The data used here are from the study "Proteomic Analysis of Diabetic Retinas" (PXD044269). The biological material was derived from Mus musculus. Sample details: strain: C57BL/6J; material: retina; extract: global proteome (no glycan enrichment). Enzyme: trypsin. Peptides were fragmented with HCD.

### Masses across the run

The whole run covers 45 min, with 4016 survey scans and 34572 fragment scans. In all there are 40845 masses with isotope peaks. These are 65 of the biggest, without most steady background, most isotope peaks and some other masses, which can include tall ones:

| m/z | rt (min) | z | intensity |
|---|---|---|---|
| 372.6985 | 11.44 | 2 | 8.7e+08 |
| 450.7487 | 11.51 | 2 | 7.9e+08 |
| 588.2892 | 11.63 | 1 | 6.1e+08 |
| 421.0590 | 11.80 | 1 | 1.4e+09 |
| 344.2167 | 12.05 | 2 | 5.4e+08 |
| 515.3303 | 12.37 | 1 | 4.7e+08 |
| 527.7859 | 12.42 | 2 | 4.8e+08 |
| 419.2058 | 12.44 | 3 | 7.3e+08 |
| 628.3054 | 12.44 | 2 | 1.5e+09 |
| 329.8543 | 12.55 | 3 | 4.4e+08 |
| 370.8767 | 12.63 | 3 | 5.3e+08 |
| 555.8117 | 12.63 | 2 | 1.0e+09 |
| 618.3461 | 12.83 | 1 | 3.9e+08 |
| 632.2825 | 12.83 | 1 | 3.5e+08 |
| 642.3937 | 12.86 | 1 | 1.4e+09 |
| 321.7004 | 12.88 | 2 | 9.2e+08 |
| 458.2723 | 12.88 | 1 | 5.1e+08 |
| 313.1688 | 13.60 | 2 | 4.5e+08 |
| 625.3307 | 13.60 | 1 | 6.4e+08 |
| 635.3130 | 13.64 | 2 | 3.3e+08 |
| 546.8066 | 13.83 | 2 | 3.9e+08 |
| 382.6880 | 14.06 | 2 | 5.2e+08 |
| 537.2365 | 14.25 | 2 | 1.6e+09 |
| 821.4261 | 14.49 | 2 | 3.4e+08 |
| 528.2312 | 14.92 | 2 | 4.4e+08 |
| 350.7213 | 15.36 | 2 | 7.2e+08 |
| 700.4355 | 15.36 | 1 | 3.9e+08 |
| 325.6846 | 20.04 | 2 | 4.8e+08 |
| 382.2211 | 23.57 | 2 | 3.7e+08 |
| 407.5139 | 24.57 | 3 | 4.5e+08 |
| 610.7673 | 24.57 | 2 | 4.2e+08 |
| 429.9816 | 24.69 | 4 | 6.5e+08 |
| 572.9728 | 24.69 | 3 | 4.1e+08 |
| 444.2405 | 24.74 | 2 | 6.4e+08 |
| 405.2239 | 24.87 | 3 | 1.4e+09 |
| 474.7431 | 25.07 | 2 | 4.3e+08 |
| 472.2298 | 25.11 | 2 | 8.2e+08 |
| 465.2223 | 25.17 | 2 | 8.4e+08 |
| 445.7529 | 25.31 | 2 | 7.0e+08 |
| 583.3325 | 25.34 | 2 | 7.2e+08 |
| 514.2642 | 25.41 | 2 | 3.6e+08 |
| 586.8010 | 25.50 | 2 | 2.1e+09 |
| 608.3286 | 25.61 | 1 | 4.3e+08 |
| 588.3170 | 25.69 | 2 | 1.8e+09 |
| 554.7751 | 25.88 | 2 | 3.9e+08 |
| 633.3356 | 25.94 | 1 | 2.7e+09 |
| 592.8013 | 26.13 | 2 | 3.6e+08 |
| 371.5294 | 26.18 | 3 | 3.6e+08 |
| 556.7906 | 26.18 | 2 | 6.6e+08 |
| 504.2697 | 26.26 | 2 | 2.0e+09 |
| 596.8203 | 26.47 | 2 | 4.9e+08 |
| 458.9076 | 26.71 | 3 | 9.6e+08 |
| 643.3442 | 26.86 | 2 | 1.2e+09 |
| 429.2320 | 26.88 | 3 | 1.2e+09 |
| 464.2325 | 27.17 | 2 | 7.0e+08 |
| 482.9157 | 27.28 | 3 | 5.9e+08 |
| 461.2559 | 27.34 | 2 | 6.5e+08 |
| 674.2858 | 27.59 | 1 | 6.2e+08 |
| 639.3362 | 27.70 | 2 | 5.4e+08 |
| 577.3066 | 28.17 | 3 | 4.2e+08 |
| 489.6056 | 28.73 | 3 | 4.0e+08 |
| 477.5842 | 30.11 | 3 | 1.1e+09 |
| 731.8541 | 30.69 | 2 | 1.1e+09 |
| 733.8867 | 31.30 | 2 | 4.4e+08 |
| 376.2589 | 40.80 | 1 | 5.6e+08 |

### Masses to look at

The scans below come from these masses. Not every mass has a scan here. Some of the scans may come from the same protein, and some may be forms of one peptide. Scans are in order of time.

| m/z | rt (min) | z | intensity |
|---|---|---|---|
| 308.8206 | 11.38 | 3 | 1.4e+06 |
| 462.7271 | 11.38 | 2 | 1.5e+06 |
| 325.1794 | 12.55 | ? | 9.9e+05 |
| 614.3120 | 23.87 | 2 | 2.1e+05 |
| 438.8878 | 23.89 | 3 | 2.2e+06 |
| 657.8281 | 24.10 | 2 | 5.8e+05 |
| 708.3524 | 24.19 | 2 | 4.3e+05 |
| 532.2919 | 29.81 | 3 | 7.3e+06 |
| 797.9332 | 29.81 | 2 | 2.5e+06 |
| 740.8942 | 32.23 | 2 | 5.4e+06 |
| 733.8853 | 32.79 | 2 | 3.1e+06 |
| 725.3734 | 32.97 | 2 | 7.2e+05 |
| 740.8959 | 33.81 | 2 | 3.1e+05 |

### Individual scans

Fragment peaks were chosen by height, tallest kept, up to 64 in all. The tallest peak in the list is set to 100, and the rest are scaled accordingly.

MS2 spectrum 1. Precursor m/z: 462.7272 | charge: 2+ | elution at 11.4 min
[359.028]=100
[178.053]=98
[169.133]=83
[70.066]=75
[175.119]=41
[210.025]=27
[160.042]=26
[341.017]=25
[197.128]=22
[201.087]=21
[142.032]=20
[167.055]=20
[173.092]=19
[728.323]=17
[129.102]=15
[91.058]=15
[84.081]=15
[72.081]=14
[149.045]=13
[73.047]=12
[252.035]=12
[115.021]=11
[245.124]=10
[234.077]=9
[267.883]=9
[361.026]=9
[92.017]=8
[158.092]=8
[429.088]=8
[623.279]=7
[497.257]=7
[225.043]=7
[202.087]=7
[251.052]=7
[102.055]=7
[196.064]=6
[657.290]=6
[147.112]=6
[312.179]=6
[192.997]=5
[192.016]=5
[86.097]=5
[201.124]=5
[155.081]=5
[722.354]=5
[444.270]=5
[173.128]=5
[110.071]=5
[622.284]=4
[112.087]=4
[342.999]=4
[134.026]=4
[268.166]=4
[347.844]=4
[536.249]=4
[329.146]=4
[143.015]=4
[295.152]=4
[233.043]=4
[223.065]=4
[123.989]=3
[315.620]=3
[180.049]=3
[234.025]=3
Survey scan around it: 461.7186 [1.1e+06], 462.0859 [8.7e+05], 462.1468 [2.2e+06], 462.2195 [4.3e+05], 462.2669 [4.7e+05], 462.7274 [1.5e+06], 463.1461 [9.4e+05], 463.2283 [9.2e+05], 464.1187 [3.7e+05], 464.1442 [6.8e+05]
Potential peptides:
- PVAC(cam)ANHR, probability 95%
Protein: Beta-crystallin A4 (Cryba4, Q9JJV0)
Explained peaks:
- a2, 169.133
- immonium P, 70.066
- y1, 175.119
- b2, 197.128
- y6, 728.323
- immonium V, 72.081
- y1-NH3, 158.092
- y4, 497.257
- y5, 657.290
- y2, 312.179
- immonium H, 110.071
- immonium R-NH3, 112.087
- b3, 268.166
- y5^2, 329.146
- y2-NH3, 295.152

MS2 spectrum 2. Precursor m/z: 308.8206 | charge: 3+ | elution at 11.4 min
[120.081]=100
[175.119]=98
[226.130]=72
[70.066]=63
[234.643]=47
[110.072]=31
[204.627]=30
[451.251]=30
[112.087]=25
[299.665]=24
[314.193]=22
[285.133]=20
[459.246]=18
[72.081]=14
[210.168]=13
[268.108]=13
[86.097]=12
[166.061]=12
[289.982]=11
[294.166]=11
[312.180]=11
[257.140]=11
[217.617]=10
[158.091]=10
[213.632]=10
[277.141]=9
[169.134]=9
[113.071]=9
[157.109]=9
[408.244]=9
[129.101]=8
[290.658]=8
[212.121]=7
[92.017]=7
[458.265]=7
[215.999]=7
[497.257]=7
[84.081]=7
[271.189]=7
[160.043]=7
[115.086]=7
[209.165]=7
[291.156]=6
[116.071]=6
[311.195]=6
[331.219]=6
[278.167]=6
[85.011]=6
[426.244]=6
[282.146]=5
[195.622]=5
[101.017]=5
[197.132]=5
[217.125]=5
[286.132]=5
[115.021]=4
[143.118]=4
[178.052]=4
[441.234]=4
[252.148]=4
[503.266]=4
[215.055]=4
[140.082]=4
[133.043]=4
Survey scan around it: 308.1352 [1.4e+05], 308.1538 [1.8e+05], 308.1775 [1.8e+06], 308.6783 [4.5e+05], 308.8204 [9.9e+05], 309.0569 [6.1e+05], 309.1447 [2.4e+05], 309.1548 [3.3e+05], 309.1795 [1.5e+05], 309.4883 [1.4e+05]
Same neutral mass as scan 1, in a different charge state and at about the same time. The peaks in common include that scan's b2, y1, y2 and y4.
Potential peptides:
- PVAC(cam)ANHR, probability 90%
Protein: Beta-crystallin A4 (Cryba4, Q9JJV0)
Explained peaks:
- y1, 175.119
- immonium P, 70.066
- immonium H, 110.072
- immonium R-NH3, 112.087
- immonium V, 72.081
- y2-H2O, 294.166
- y2, 312.180
- y1-NH3, 158.091
- a2, 169.134
- y1-H2O, 157.109
- y4, 497.257
- b2, 197.132
- immonium C(cam), 133.043

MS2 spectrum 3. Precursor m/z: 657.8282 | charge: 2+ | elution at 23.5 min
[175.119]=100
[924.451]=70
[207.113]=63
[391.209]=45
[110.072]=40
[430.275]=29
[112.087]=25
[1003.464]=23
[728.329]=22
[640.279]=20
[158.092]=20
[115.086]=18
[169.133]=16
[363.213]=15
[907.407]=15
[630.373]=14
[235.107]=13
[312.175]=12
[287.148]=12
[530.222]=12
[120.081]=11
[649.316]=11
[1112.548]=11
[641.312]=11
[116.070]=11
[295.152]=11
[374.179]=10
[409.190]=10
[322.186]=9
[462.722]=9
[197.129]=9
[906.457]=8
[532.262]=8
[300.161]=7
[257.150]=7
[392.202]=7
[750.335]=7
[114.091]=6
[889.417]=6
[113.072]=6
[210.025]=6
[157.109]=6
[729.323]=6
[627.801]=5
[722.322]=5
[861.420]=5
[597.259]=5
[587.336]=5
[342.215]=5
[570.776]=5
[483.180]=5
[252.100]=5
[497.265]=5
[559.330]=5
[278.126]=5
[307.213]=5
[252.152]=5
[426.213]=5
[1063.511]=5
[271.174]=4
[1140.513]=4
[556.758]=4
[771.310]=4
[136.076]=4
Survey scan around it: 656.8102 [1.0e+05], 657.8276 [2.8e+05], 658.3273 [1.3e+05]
Against scan 2, the neutral mass is about 390.20 Da heavier. The peaks in common include scan 2's y1, y2 and y4. Shifted by that mass: scan 2's b2 to 587.336 (b5 here).
Potential peptides:
- SFRPVAC(cam)ANHR, probability 99%
Protein: Beta-crystallin A4 (Cryba4, Q9JJV0)
Explained peaks:
- y1, 175.119
- y8, 924.451
- a2, 207.113
- b3, 391.209
- immonium H, 110.072
- immonium R-NH3, 112.087
- b9, 1003.464
- y6, 728.329
- y1-NH3, 158.092
- int PV-CO, 169.133
- a3, 363.213
- y8-NH3, 907.407
- b2, 235.107
- y2, 312.175
- immonium F, 120.081
- prec-NH3^2, 649.316
- y2-NH3, 295.152
- b3-NH3, 374.179
- y3-NH3, 409.190
- y8^2, 462.722
- int PV, 197.129
- y9-NH3^2, 532.262
- y1-H2O, 157.109
- b5, 587.336
- b10^2, 570.776
- int C(cam)ANH, 483.180
- y4, 497.265
- y3, 426.213
- y9-NH3, 1063.511

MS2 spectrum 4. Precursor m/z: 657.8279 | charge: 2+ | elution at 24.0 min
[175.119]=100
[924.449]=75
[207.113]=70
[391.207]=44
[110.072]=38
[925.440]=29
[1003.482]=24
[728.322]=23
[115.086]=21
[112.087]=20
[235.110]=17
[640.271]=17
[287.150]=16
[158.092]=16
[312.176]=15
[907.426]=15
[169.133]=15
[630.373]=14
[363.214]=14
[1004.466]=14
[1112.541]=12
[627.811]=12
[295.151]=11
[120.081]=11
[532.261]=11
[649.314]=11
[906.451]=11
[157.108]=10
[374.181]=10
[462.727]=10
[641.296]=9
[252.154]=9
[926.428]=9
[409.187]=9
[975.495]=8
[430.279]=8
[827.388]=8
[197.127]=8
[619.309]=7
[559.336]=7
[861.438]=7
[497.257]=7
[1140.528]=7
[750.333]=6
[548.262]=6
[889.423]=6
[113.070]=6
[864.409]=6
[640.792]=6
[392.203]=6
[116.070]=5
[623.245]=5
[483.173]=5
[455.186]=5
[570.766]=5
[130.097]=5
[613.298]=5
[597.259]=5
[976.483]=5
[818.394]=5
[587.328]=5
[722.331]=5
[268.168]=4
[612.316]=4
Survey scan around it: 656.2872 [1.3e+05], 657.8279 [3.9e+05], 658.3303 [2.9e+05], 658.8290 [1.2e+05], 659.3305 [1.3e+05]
The same precursor as scan 3 and at about the same time. The peaks in common include scan 3's b9, b10^2, y1, y2, y4, y6, y8 and y8^2.
Potential peptides:
- SFRPVAC(cam)ANHR, probability 99%
Protein: Beta-crystallin A4 (Cryba4, Q9JJV0)
Explained peaks:
- y1, 175.119
- y8, 924.449
- a2, 207.113
- b3, 391.207
- immonium H, 110.072
- b9, 1003.482
- y6, 728.322
- immonium R-NH3, 112.087
- b2, 235.110
- y5-NH3, 640.271
- y1-NH3, 158.092
- y2, 312.176
- y8-NH3, 907.426
- int PV-CO, 169.133
- a3, 363.214
- a10, 1112.541
- y2-NH3, 295.151
- immonium F, 120.081
- y9-NH3^2, 532.261
- prec-NH3^2, 649.314
- y1-H2O, 157.108
- b3-NH3, 374.181
- y8^2, 462.727
- y3-NH3, 409.187
- y7, 827.388
- int PV, 197.127
- a5, 559.336
- a8, 861.438
- y4, 497.257
- b10, 1140.528
- b8, 889.423
- int C(cam)ANH, 483.173
- b10^2, 570.766
- b7, 818.394
- b5, 587.328

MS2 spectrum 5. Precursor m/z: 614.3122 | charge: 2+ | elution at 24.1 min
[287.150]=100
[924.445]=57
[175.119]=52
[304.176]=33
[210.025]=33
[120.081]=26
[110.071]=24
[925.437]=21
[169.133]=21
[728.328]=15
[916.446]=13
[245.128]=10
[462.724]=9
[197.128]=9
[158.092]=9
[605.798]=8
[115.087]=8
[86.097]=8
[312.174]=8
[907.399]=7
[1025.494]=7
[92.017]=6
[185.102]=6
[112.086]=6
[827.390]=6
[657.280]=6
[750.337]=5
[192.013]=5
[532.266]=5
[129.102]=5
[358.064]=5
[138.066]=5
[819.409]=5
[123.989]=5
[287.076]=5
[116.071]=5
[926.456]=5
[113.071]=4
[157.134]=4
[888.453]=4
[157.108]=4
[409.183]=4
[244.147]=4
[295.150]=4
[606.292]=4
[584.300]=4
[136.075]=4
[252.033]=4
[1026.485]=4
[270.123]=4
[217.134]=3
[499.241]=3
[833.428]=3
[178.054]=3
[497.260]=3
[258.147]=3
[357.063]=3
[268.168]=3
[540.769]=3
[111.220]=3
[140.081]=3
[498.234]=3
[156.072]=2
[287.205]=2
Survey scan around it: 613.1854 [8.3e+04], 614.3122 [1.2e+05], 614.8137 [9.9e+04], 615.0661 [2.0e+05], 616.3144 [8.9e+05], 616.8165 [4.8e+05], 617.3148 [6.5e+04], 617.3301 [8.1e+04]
Relative to scan 4, the neutral mass is about 87.03 Da lighter. The peaks in common include that scan's y1, y2, y4, y6, y7, y8 and y8^2. Moved by the same mass: scan 4's b3 to 304.176 (b2 here), b9 to 916.446 (b8 here).
Potential peptides:
- FRPVAC(cam)ANHR, probability 99%
Protein: Beta-crystallin A4 (Cryba4, Q9JJV0)
Explained peaks:
- b2-NH3, 287.150
- y8, 924.445
- y1, 175.119
- b2, 304.176
- immonium F, 120.081
- immonium H, 110.071
- int PV-CO, 169.133
- y6, 728.328
- b8, 916.446
- y8^2, 462.724
- int PV, 197.128
- y1-NH3, 158.092
- prec-NH3^2, 605.798
- y2, 312.174
- immonium R-NH3, 112.086
- y7, 827.390
- y5, 657.280
- y9-NH3^2, 532.266
- a8, 888.453
- y1-H2O, 157.108
- y2-NH3, 295.150
- y4, 497.260
- y9^2, 540.769

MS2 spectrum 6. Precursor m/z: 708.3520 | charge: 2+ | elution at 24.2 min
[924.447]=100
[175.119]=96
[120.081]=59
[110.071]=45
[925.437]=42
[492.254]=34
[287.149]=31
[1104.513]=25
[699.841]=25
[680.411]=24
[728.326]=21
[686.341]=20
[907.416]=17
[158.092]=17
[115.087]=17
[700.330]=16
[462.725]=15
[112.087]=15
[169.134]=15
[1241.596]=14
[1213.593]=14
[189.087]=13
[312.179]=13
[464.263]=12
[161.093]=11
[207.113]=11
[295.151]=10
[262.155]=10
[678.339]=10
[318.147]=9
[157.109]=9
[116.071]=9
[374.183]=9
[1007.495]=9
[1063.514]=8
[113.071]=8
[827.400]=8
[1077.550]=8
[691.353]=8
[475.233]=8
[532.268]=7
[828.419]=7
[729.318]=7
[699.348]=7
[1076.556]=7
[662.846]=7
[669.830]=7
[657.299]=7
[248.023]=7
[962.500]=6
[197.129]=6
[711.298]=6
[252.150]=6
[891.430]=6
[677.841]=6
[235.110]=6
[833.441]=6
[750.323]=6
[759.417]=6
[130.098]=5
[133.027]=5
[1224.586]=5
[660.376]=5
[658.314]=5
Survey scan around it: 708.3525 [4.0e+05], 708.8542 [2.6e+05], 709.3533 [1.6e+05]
Compared with scan 3, the neutral mass is about 101.05 Da heavier. Shared peaks include scan 3's y1, y2, y6, y8 and y8^2. Moved by the same mass: that scan's b3 to 492.254 (b4 here), b9 to 1104.513 (b10 here).
Potential peptides:
- TSFRPVAC(cam)ANHR, probability 99%
Protein: Beta-crystallin A4 (Cryba4, Q9JJV0)
Explained peaks:
- y8, 924.447
- y1, 175.119
- immonium F, 120.081
- immonium H, 110.071
- b4, 492.254
- b10, 1104.513
- prec-NH3^2, 699.841
- y6, 728.326
- y8-NH3, 907.416
- y1-NH3, 158.092
- y8^2, 462.725
- immonium R-NH3, 112.087
- int PV-CO, 169.134
- b11, 1241.596
- a11, 1213.593
- b2, 189.087
- y2, 312.179
- a4, 464.263
- a2, 161.093
- int SF-CO, 207.113
- y2-NH3, 295.151
- b3-H2O, 318.147
- y1-H2O, 157.109
- y9-NH3, 1063.514
- y7, 827.400
- b4-NH3, 475.233
- y9-NH3^2, 532.268
- prec-H2O^2, 699.348
- y5, 657.299
- int PV, 197.129
- y6-NH3, 711.298
- int SF, 235.110
- b7, 759.417

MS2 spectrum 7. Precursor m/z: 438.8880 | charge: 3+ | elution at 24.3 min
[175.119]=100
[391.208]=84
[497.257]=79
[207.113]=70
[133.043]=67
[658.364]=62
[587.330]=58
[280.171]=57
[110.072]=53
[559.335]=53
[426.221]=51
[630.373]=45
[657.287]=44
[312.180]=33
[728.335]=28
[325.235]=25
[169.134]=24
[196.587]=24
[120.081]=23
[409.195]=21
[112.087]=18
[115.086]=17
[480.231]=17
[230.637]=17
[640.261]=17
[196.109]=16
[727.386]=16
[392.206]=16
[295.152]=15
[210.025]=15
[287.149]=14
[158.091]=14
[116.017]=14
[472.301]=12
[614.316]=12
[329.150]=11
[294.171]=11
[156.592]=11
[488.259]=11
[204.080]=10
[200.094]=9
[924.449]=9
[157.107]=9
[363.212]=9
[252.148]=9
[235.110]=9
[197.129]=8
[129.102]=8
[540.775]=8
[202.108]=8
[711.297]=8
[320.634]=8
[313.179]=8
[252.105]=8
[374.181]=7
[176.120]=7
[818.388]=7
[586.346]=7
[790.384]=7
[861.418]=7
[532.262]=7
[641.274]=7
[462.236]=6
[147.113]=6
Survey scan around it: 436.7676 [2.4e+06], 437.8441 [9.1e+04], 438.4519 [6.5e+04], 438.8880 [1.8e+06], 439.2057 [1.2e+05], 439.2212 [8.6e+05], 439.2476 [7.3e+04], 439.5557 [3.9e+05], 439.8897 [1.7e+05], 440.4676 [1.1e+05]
Same neutral mass as scan 3, in a different charge state. Recurring here: that scan's b3, b5, y1, y2, y3, y4, y6 and y8.
Potential peptides:
- SFRPVAC(cam)ANHR, probability 99%
Protein: Beta-crystallin A4 (Cryba4, Q9JJV0)
Explained peaks:
- y1, 175.119
- b3, 391.208
- y4, 497.257
- a2, 207.113
- immonium C(cam), 133.043
- b6, 658.364
- b5, 587.330
- immonium H, 110.072
- a5, 559.335
- y3, 426.221
- a6, 630.373
- y5, 657.287
- y2, 312.180
- y6, 728.335
- int PV-CO, 169.134
- immonium F, 120.081
- y3-NH3, 409.195
- immonium R-NH3, 112.087
- y4-NH3, 480.231
- y5-NH3, 640.261
- b3^2, 196.109
- y2-NH3, 295.152
- y1-NH3, 158.091
- y10^2, 614.316
- y5^2, 329.150
- b5^2, 294.171
- y2^2, 156.592
- b4, 488.259
- y8, 924.449
- y1-H2O, 157.107
- a3, 363.212
- b2, 235.110
- int PV, 197.129
- y9^2, 540.775
- y6-NH3, 711.297
- y5-NH3^2, 320.634
- b3-NH3, 374.181
- y1 13C, 176.120
- b7, 818.388
- y9-NH3^2, 532.262

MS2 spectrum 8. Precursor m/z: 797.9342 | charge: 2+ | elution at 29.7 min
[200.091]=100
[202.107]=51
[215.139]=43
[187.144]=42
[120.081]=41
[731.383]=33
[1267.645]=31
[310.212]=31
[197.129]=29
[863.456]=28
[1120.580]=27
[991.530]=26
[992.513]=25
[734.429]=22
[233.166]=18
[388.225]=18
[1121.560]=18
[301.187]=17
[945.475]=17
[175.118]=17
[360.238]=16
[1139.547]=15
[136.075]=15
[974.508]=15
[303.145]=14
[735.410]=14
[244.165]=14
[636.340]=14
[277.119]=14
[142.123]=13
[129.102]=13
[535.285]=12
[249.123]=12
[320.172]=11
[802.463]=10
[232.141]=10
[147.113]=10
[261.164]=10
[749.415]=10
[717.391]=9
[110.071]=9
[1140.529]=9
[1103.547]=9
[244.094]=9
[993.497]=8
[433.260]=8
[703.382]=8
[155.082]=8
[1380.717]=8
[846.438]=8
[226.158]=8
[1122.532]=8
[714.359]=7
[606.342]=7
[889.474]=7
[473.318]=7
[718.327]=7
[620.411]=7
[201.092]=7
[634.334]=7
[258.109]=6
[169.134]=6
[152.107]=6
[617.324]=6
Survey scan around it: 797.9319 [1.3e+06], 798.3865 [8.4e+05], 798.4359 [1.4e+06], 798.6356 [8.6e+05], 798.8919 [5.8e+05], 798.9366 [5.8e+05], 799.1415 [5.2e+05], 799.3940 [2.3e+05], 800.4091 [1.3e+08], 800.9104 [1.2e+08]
Potential peptides:
- LTIFEQENFLGRK, probability 99%
Protein: Beta-crystallin A4 (Cryba4, Q9JJV0)
Explained peaks:
- b2, 215.139
- a2, 187.144
- immonium F, 120.081
- y10, 1267.645
- b3-H2O, 310.212
- b2-H2O, 197.129
- y7, 863.456
- y9, 1120.580
- y8, 991.530
- y6, 734.429
- y3, 360.238
- y8-NH3, 974.508
- y1-H2O, 129.102
- y1, 147.113
- y6-NH3, 717.391
- y9-NH3, 1103.547
- y11, 1380.717
- y7-NH3, 846.438
- b9, 1122.532
- y4, 473.318
- y10^2, 634.334

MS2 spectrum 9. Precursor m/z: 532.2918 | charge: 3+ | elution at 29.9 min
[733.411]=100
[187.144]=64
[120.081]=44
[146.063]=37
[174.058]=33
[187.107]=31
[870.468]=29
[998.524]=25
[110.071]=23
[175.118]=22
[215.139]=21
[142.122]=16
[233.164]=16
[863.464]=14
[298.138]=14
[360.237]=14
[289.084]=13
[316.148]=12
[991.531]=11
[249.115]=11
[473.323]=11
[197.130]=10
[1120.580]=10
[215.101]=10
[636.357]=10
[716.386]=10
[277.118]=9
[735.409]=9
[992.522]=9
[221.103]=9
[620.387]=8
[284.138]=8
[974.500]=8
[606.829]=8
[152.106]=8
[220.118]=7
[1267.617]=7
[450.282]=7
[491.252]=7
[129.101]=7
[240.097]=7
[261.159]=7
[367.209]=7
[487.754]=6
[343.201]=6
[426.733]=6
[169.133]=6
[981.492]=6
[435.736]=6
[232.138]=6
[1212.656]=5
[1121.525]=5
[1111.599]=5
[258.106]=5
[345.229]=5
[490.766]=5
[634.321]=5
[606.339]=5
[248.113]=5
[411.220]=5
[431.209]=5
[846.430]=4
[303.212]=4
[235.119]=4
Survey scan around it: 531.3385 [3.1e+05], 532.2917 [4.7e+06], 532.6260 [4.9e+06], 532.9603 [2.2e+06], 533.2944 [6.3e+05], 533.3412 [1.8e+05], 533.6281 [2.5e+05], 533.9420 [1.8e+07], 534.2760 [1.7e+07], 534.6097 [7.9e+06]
The same neutral mass as scan 8, in a different charge state and at about the same time. Recurring here: scan 8's b2, y3, y4, y7, y8, y9 and y10^2.
Potential peptides:
- LTIFEQENFLGRK, probability 99%
Protein: Beta-crystallin A4 (Cryba4, Q9JJV0)
Explained peaks:
- a2, 187.144
- immonium F, 120.081
- b2, 215.139
- y7, 863.464
- y3, 360.237
- y8, 991.531
- y4, 473.323
- b2-H2O, 197.130
- y9, 1120.580
- y5, 620.387
- y8-NH3, 974.500
- int TIFE, 491.252
- y1-H2O, 129.101
- y8-NH3^2, 487.754
- y10^2, 634.321
- y7-NH3, 846.430
- y2, 303.212

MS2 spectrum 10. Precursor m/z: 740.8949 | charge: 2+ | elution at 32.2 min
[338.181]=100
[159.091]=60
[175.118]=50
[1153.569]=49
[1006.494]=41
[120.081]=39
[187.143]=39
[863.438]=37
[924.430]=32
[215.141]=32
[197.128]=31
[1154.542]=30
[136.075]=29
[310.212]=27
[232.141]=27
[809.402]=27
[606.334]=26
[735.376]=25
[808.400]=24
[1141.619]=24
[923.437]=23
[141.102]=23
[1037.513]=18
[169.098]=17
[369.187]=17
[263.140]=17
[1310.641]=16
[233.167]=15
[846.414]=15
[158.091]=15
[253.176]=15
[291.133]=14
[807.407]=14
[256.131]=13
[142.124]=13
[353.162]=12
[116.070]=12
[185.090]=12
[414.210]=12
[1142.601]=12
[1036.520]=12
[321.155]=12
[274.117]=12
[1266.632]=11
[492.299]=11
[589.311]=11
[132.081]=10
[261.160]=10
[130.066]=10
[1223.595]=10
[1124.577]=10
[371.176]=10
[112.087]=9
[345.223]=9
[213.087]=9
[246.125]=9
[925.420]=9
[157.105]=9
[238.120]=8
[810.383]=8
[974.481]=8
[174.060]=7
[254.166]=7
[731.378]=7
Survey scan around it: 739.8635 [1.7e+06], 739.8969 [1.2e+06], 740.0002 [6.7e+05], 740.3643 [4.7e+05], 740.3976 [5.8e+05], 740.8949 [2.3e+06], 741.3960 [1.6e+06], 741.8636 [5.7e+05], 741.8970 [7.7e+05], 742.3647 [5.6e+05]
Relative to scan 8, the neutral mass is about 114.08 Da lighter. Recurring here: that scan's b2. Moved by the same mass: scan 8's y9 to 1006.494 (y8 here), y10 to 1153.569 (y9 here), y11 to 1266.632 (y10 here).
Potential peptides:
- LTIFE(me)QENFLGR, probability 90%
Protein: Beta-crystallin A4 (Cryba4, Q9JJV0)
Explained peaks:
- y1, 175.118
- y9, 1153.569
- y8, 1006.494
- immonium F, 120.081
- a2, 187.143
- y7, 863.438
- b2, 215.141
- b2-H2O, 197.128
- b3-H2O, 310.212
- y2, 232.141
- y5, 606.334
- y6, 735.376
- y7-NH3, 846.414
- y1-NH3, 158.091
- y10, 1266.632
- y4, 492.299
- y5-NH3, 589.311
- immonium R-NH3, 112.087
- y3, 345.223

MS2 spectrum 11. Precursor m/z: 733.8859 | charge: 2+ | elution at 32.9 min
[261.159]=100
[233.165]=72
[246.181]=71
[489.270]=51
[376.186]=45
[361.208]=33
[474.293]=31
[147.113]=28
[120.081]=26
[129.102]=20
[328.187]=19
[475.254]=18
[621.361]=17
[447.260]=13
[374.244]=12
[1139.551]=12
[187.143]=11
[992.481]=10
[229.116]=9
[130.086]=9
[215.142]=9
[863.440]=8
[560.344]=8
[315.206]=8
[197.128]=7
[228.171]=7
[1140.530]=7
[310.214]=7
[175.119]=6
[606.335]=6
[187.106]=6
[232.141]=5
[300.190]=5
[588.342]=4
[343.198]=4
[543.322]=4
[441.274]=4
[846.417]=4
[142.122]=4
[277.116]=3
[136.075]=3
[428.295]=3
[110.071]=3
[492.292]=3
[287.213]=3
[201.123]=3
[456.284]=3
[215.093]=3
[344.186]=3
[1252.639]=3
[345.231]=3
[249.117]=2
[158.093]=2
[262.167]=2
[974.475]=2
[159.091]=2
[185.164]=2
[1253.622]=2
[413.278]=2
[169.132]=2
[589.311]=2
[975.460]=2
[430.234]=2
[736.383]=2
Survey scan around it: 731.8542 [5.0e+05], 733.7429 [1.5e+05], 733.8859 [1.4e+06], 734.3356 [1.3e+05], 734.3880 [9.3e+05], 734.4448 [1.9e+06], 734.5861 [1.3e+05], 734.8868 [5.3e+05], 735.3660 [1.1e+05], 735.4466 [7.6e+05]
Compared with scan 10, the neutral mass is about 14.02 Da lighter. Recurring here: that scan's b2, y1, y2, y3, y4, y5 and y7. Shifted by that mass: that scan's y8 to 992.481, y9 to 1139.551, y10 to 1252.639.
Potential peptides:
- LTIFEQENFLGR, probability 99%
Protein: Beta-crystallin A4 (Cryba4, Q9JJV0)
Explained peaks:
- immonium F, 120.081
- y9, 1139.551
- a2, 187.143
- y8, 992.481
- b2, 215.142
- y7, 863.440
- b2-H2O, 197.128
- b3-H2O, 310.214
- y1, 175.119
- y5, 606.335
- y2, 232.141
- y7-NH3, 846.417
- y4, 492.292
- y10, 1252.639
- y3, 345.231
- y1-NH3, 158.093
- y8-H2O, 974.475
- y5-NH3, 589.311
- b8, 975.460

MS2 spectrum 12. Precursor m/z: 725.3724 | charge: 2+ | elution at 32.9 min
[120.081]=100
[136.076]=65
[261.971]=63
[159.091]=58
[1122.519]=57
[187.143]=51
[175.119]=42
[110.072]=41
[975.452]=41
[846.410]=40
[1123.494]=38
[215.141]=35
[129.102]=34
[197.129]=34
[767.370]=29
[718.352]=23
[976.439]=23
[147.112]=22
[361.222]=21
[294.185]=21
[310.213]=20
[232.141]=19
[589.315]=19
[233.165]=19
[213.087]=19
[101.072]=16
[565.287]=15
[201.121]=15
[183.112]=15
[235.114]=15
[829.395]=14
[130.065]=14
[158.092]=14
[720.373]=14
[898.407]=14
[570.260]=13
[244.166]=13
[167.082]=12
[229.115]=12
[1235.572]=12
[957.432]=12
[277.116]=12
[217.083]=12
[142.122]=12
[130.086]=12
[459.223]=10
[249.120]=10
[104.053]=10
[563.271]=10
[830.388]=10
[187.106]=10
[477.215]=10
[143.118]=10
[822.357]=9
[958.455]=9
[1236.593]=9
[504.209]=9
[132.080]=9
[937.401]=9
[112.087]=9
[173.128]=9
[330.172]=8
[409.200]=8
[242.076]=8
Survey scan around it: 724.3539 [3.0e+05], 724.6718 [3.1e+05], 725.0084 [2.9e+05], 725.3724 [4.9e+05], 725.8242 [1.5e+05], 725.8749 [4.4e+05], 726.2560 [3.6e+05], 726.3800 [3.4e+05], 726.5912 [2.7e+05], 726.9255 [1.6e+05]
Relative to scan 11, this peptide measures about 17.03 Da lighter. Shared peaks include scan 11's b2, y1 and y2. Shifted by that mass: scan 11's b8 to 958.455, y5 to 589.315, y7 to 846.410, y8 to 975.452, y9 to 1122.519.
Potential peptides:
- LTIFEQEN(-nh3)FLGR, probability 70%
- anything else, probability 30%
Protein: Beta-crystallin A4 (Cryba4, Q9JJV0), if the peptide is right
Explained peaks:
- immonium F, 120.081
- y9, 1122.519
- a2, 187.143
- y1, 175.119
- y8, 975.452
- y7, 846.410
- b2, 215.141
- b2-H2O, 197.129
- y6, 718.352
- b3-H2O, 310.213
- y2, 232.141
- y5, 589.315
- immonium Q, 101.072
- y7-NH3, 829.395
- y1-NH3, 158.092
- y8-H2O, 957.432
- b8, 958.455
- immonium R-NH3, 112.087

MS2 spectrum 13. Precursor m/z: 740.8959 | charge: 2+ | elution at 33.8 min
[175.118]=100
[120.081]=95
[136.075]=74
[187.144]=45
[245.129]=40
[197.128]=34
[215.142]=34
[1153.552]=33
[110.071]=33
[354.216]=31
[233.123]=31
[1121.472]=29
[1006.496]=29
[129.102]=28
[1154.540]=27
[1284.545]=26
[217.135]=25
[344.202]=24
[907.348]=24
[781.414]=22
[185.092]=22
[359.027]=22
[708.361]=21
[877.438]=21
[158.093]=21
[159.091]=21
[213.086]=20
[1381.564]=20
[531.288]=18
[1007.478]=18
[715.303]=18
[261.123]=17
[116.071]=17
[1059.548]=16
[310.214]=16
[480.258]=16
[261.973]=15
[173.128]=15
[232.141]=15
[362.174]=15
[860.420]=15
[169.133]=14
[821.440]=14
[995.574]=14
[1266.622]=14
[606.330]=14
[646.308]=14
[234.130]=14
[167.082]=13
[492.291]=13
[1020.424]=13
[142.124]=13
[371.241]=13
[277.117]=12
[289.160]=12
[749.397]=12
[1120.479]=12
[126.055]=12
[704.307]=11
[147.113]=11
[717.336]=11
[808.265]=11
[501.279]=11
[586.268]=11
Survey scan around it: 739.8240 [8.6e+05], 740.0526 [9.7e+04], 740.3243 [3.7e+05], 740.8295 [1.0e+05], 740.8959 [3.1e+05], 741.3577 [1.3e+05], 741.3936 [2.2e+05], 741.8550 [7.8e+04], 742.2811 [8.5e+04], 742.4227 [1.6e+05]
The same precursor as scan 10, but 2 min later. A modification may sit on another residue here, which would move the fragments between the two sites. Recurring here: that scan's b2, y1, y2, y4, y5, y8 and y9.
Potential peptides:
- LTIFEQE(me)NFLGR, probability 90%
Protein: Beta-crystallin A4 (Cryba4, Q9JJV0)
Explained peaks:
- y1, 175.118
- immonium F, 120.081
- a2, 187.144
- b2-H2O, 197.128
- b2, 215.142
- y9, 1153.552
- y8, 1006.496
- y7, 877.438
- y1-NH3, 158.093
- b3-H2O, 310.214
- y2, 232.141
- y7-NH3, 860.420
- y5, 606.330
- y4, 492.291
- y6, 749.397

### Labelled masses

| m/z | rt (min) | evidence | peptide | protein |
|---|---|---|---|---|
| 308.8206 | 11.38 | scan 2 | PVAC(cam)ANHR | Cryba4 |
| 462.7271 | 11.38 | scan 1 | PVAC(cam)ANHR | Cryba4 |
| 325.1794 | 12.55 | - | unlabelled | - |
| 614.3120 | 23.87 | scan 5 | FRPVAC(cam)ANHR | Cryba4 |
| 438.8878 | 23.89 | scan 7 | SFRPVAC(cam)ANHR | Cryba4 |
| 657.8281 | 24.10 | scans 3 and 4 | SFRPVAC(cam)ANHR | Cryba4 |
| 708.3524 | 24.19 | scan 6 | TSFRPVAC(cam)ANHR | Cryba4 |
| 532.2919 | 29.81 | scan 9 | LTIFEQENFLGRK | Cryba4 |
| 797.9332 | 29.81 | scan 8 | LTIFEQENFLGRK | Cryba4 |
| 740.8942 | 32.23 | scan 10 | LTIFE(me)QENFLGR | Cryba4 |
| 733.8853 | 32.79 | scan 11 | LTIFEQENFLGR | Cryba4 |
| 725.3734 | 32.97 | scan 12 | LTIFEQEN(-nh3)FLGR (uncertain) | Cryba4, if the peptide is right |
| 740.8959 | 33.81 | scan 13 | LTIFEQE(me)NFLGR | Cryba4 |

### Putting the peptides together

- Scans 1, 2, 3, 4, 5, 6, 7, 8, 9, 10, 11 and 13: 6 peptides of Beta-crystallin A4 (Cryba4, Q9JJV0). These scans cover residues 92-103 and 107-119 of its 196 residues. Scan 12 may belong here too.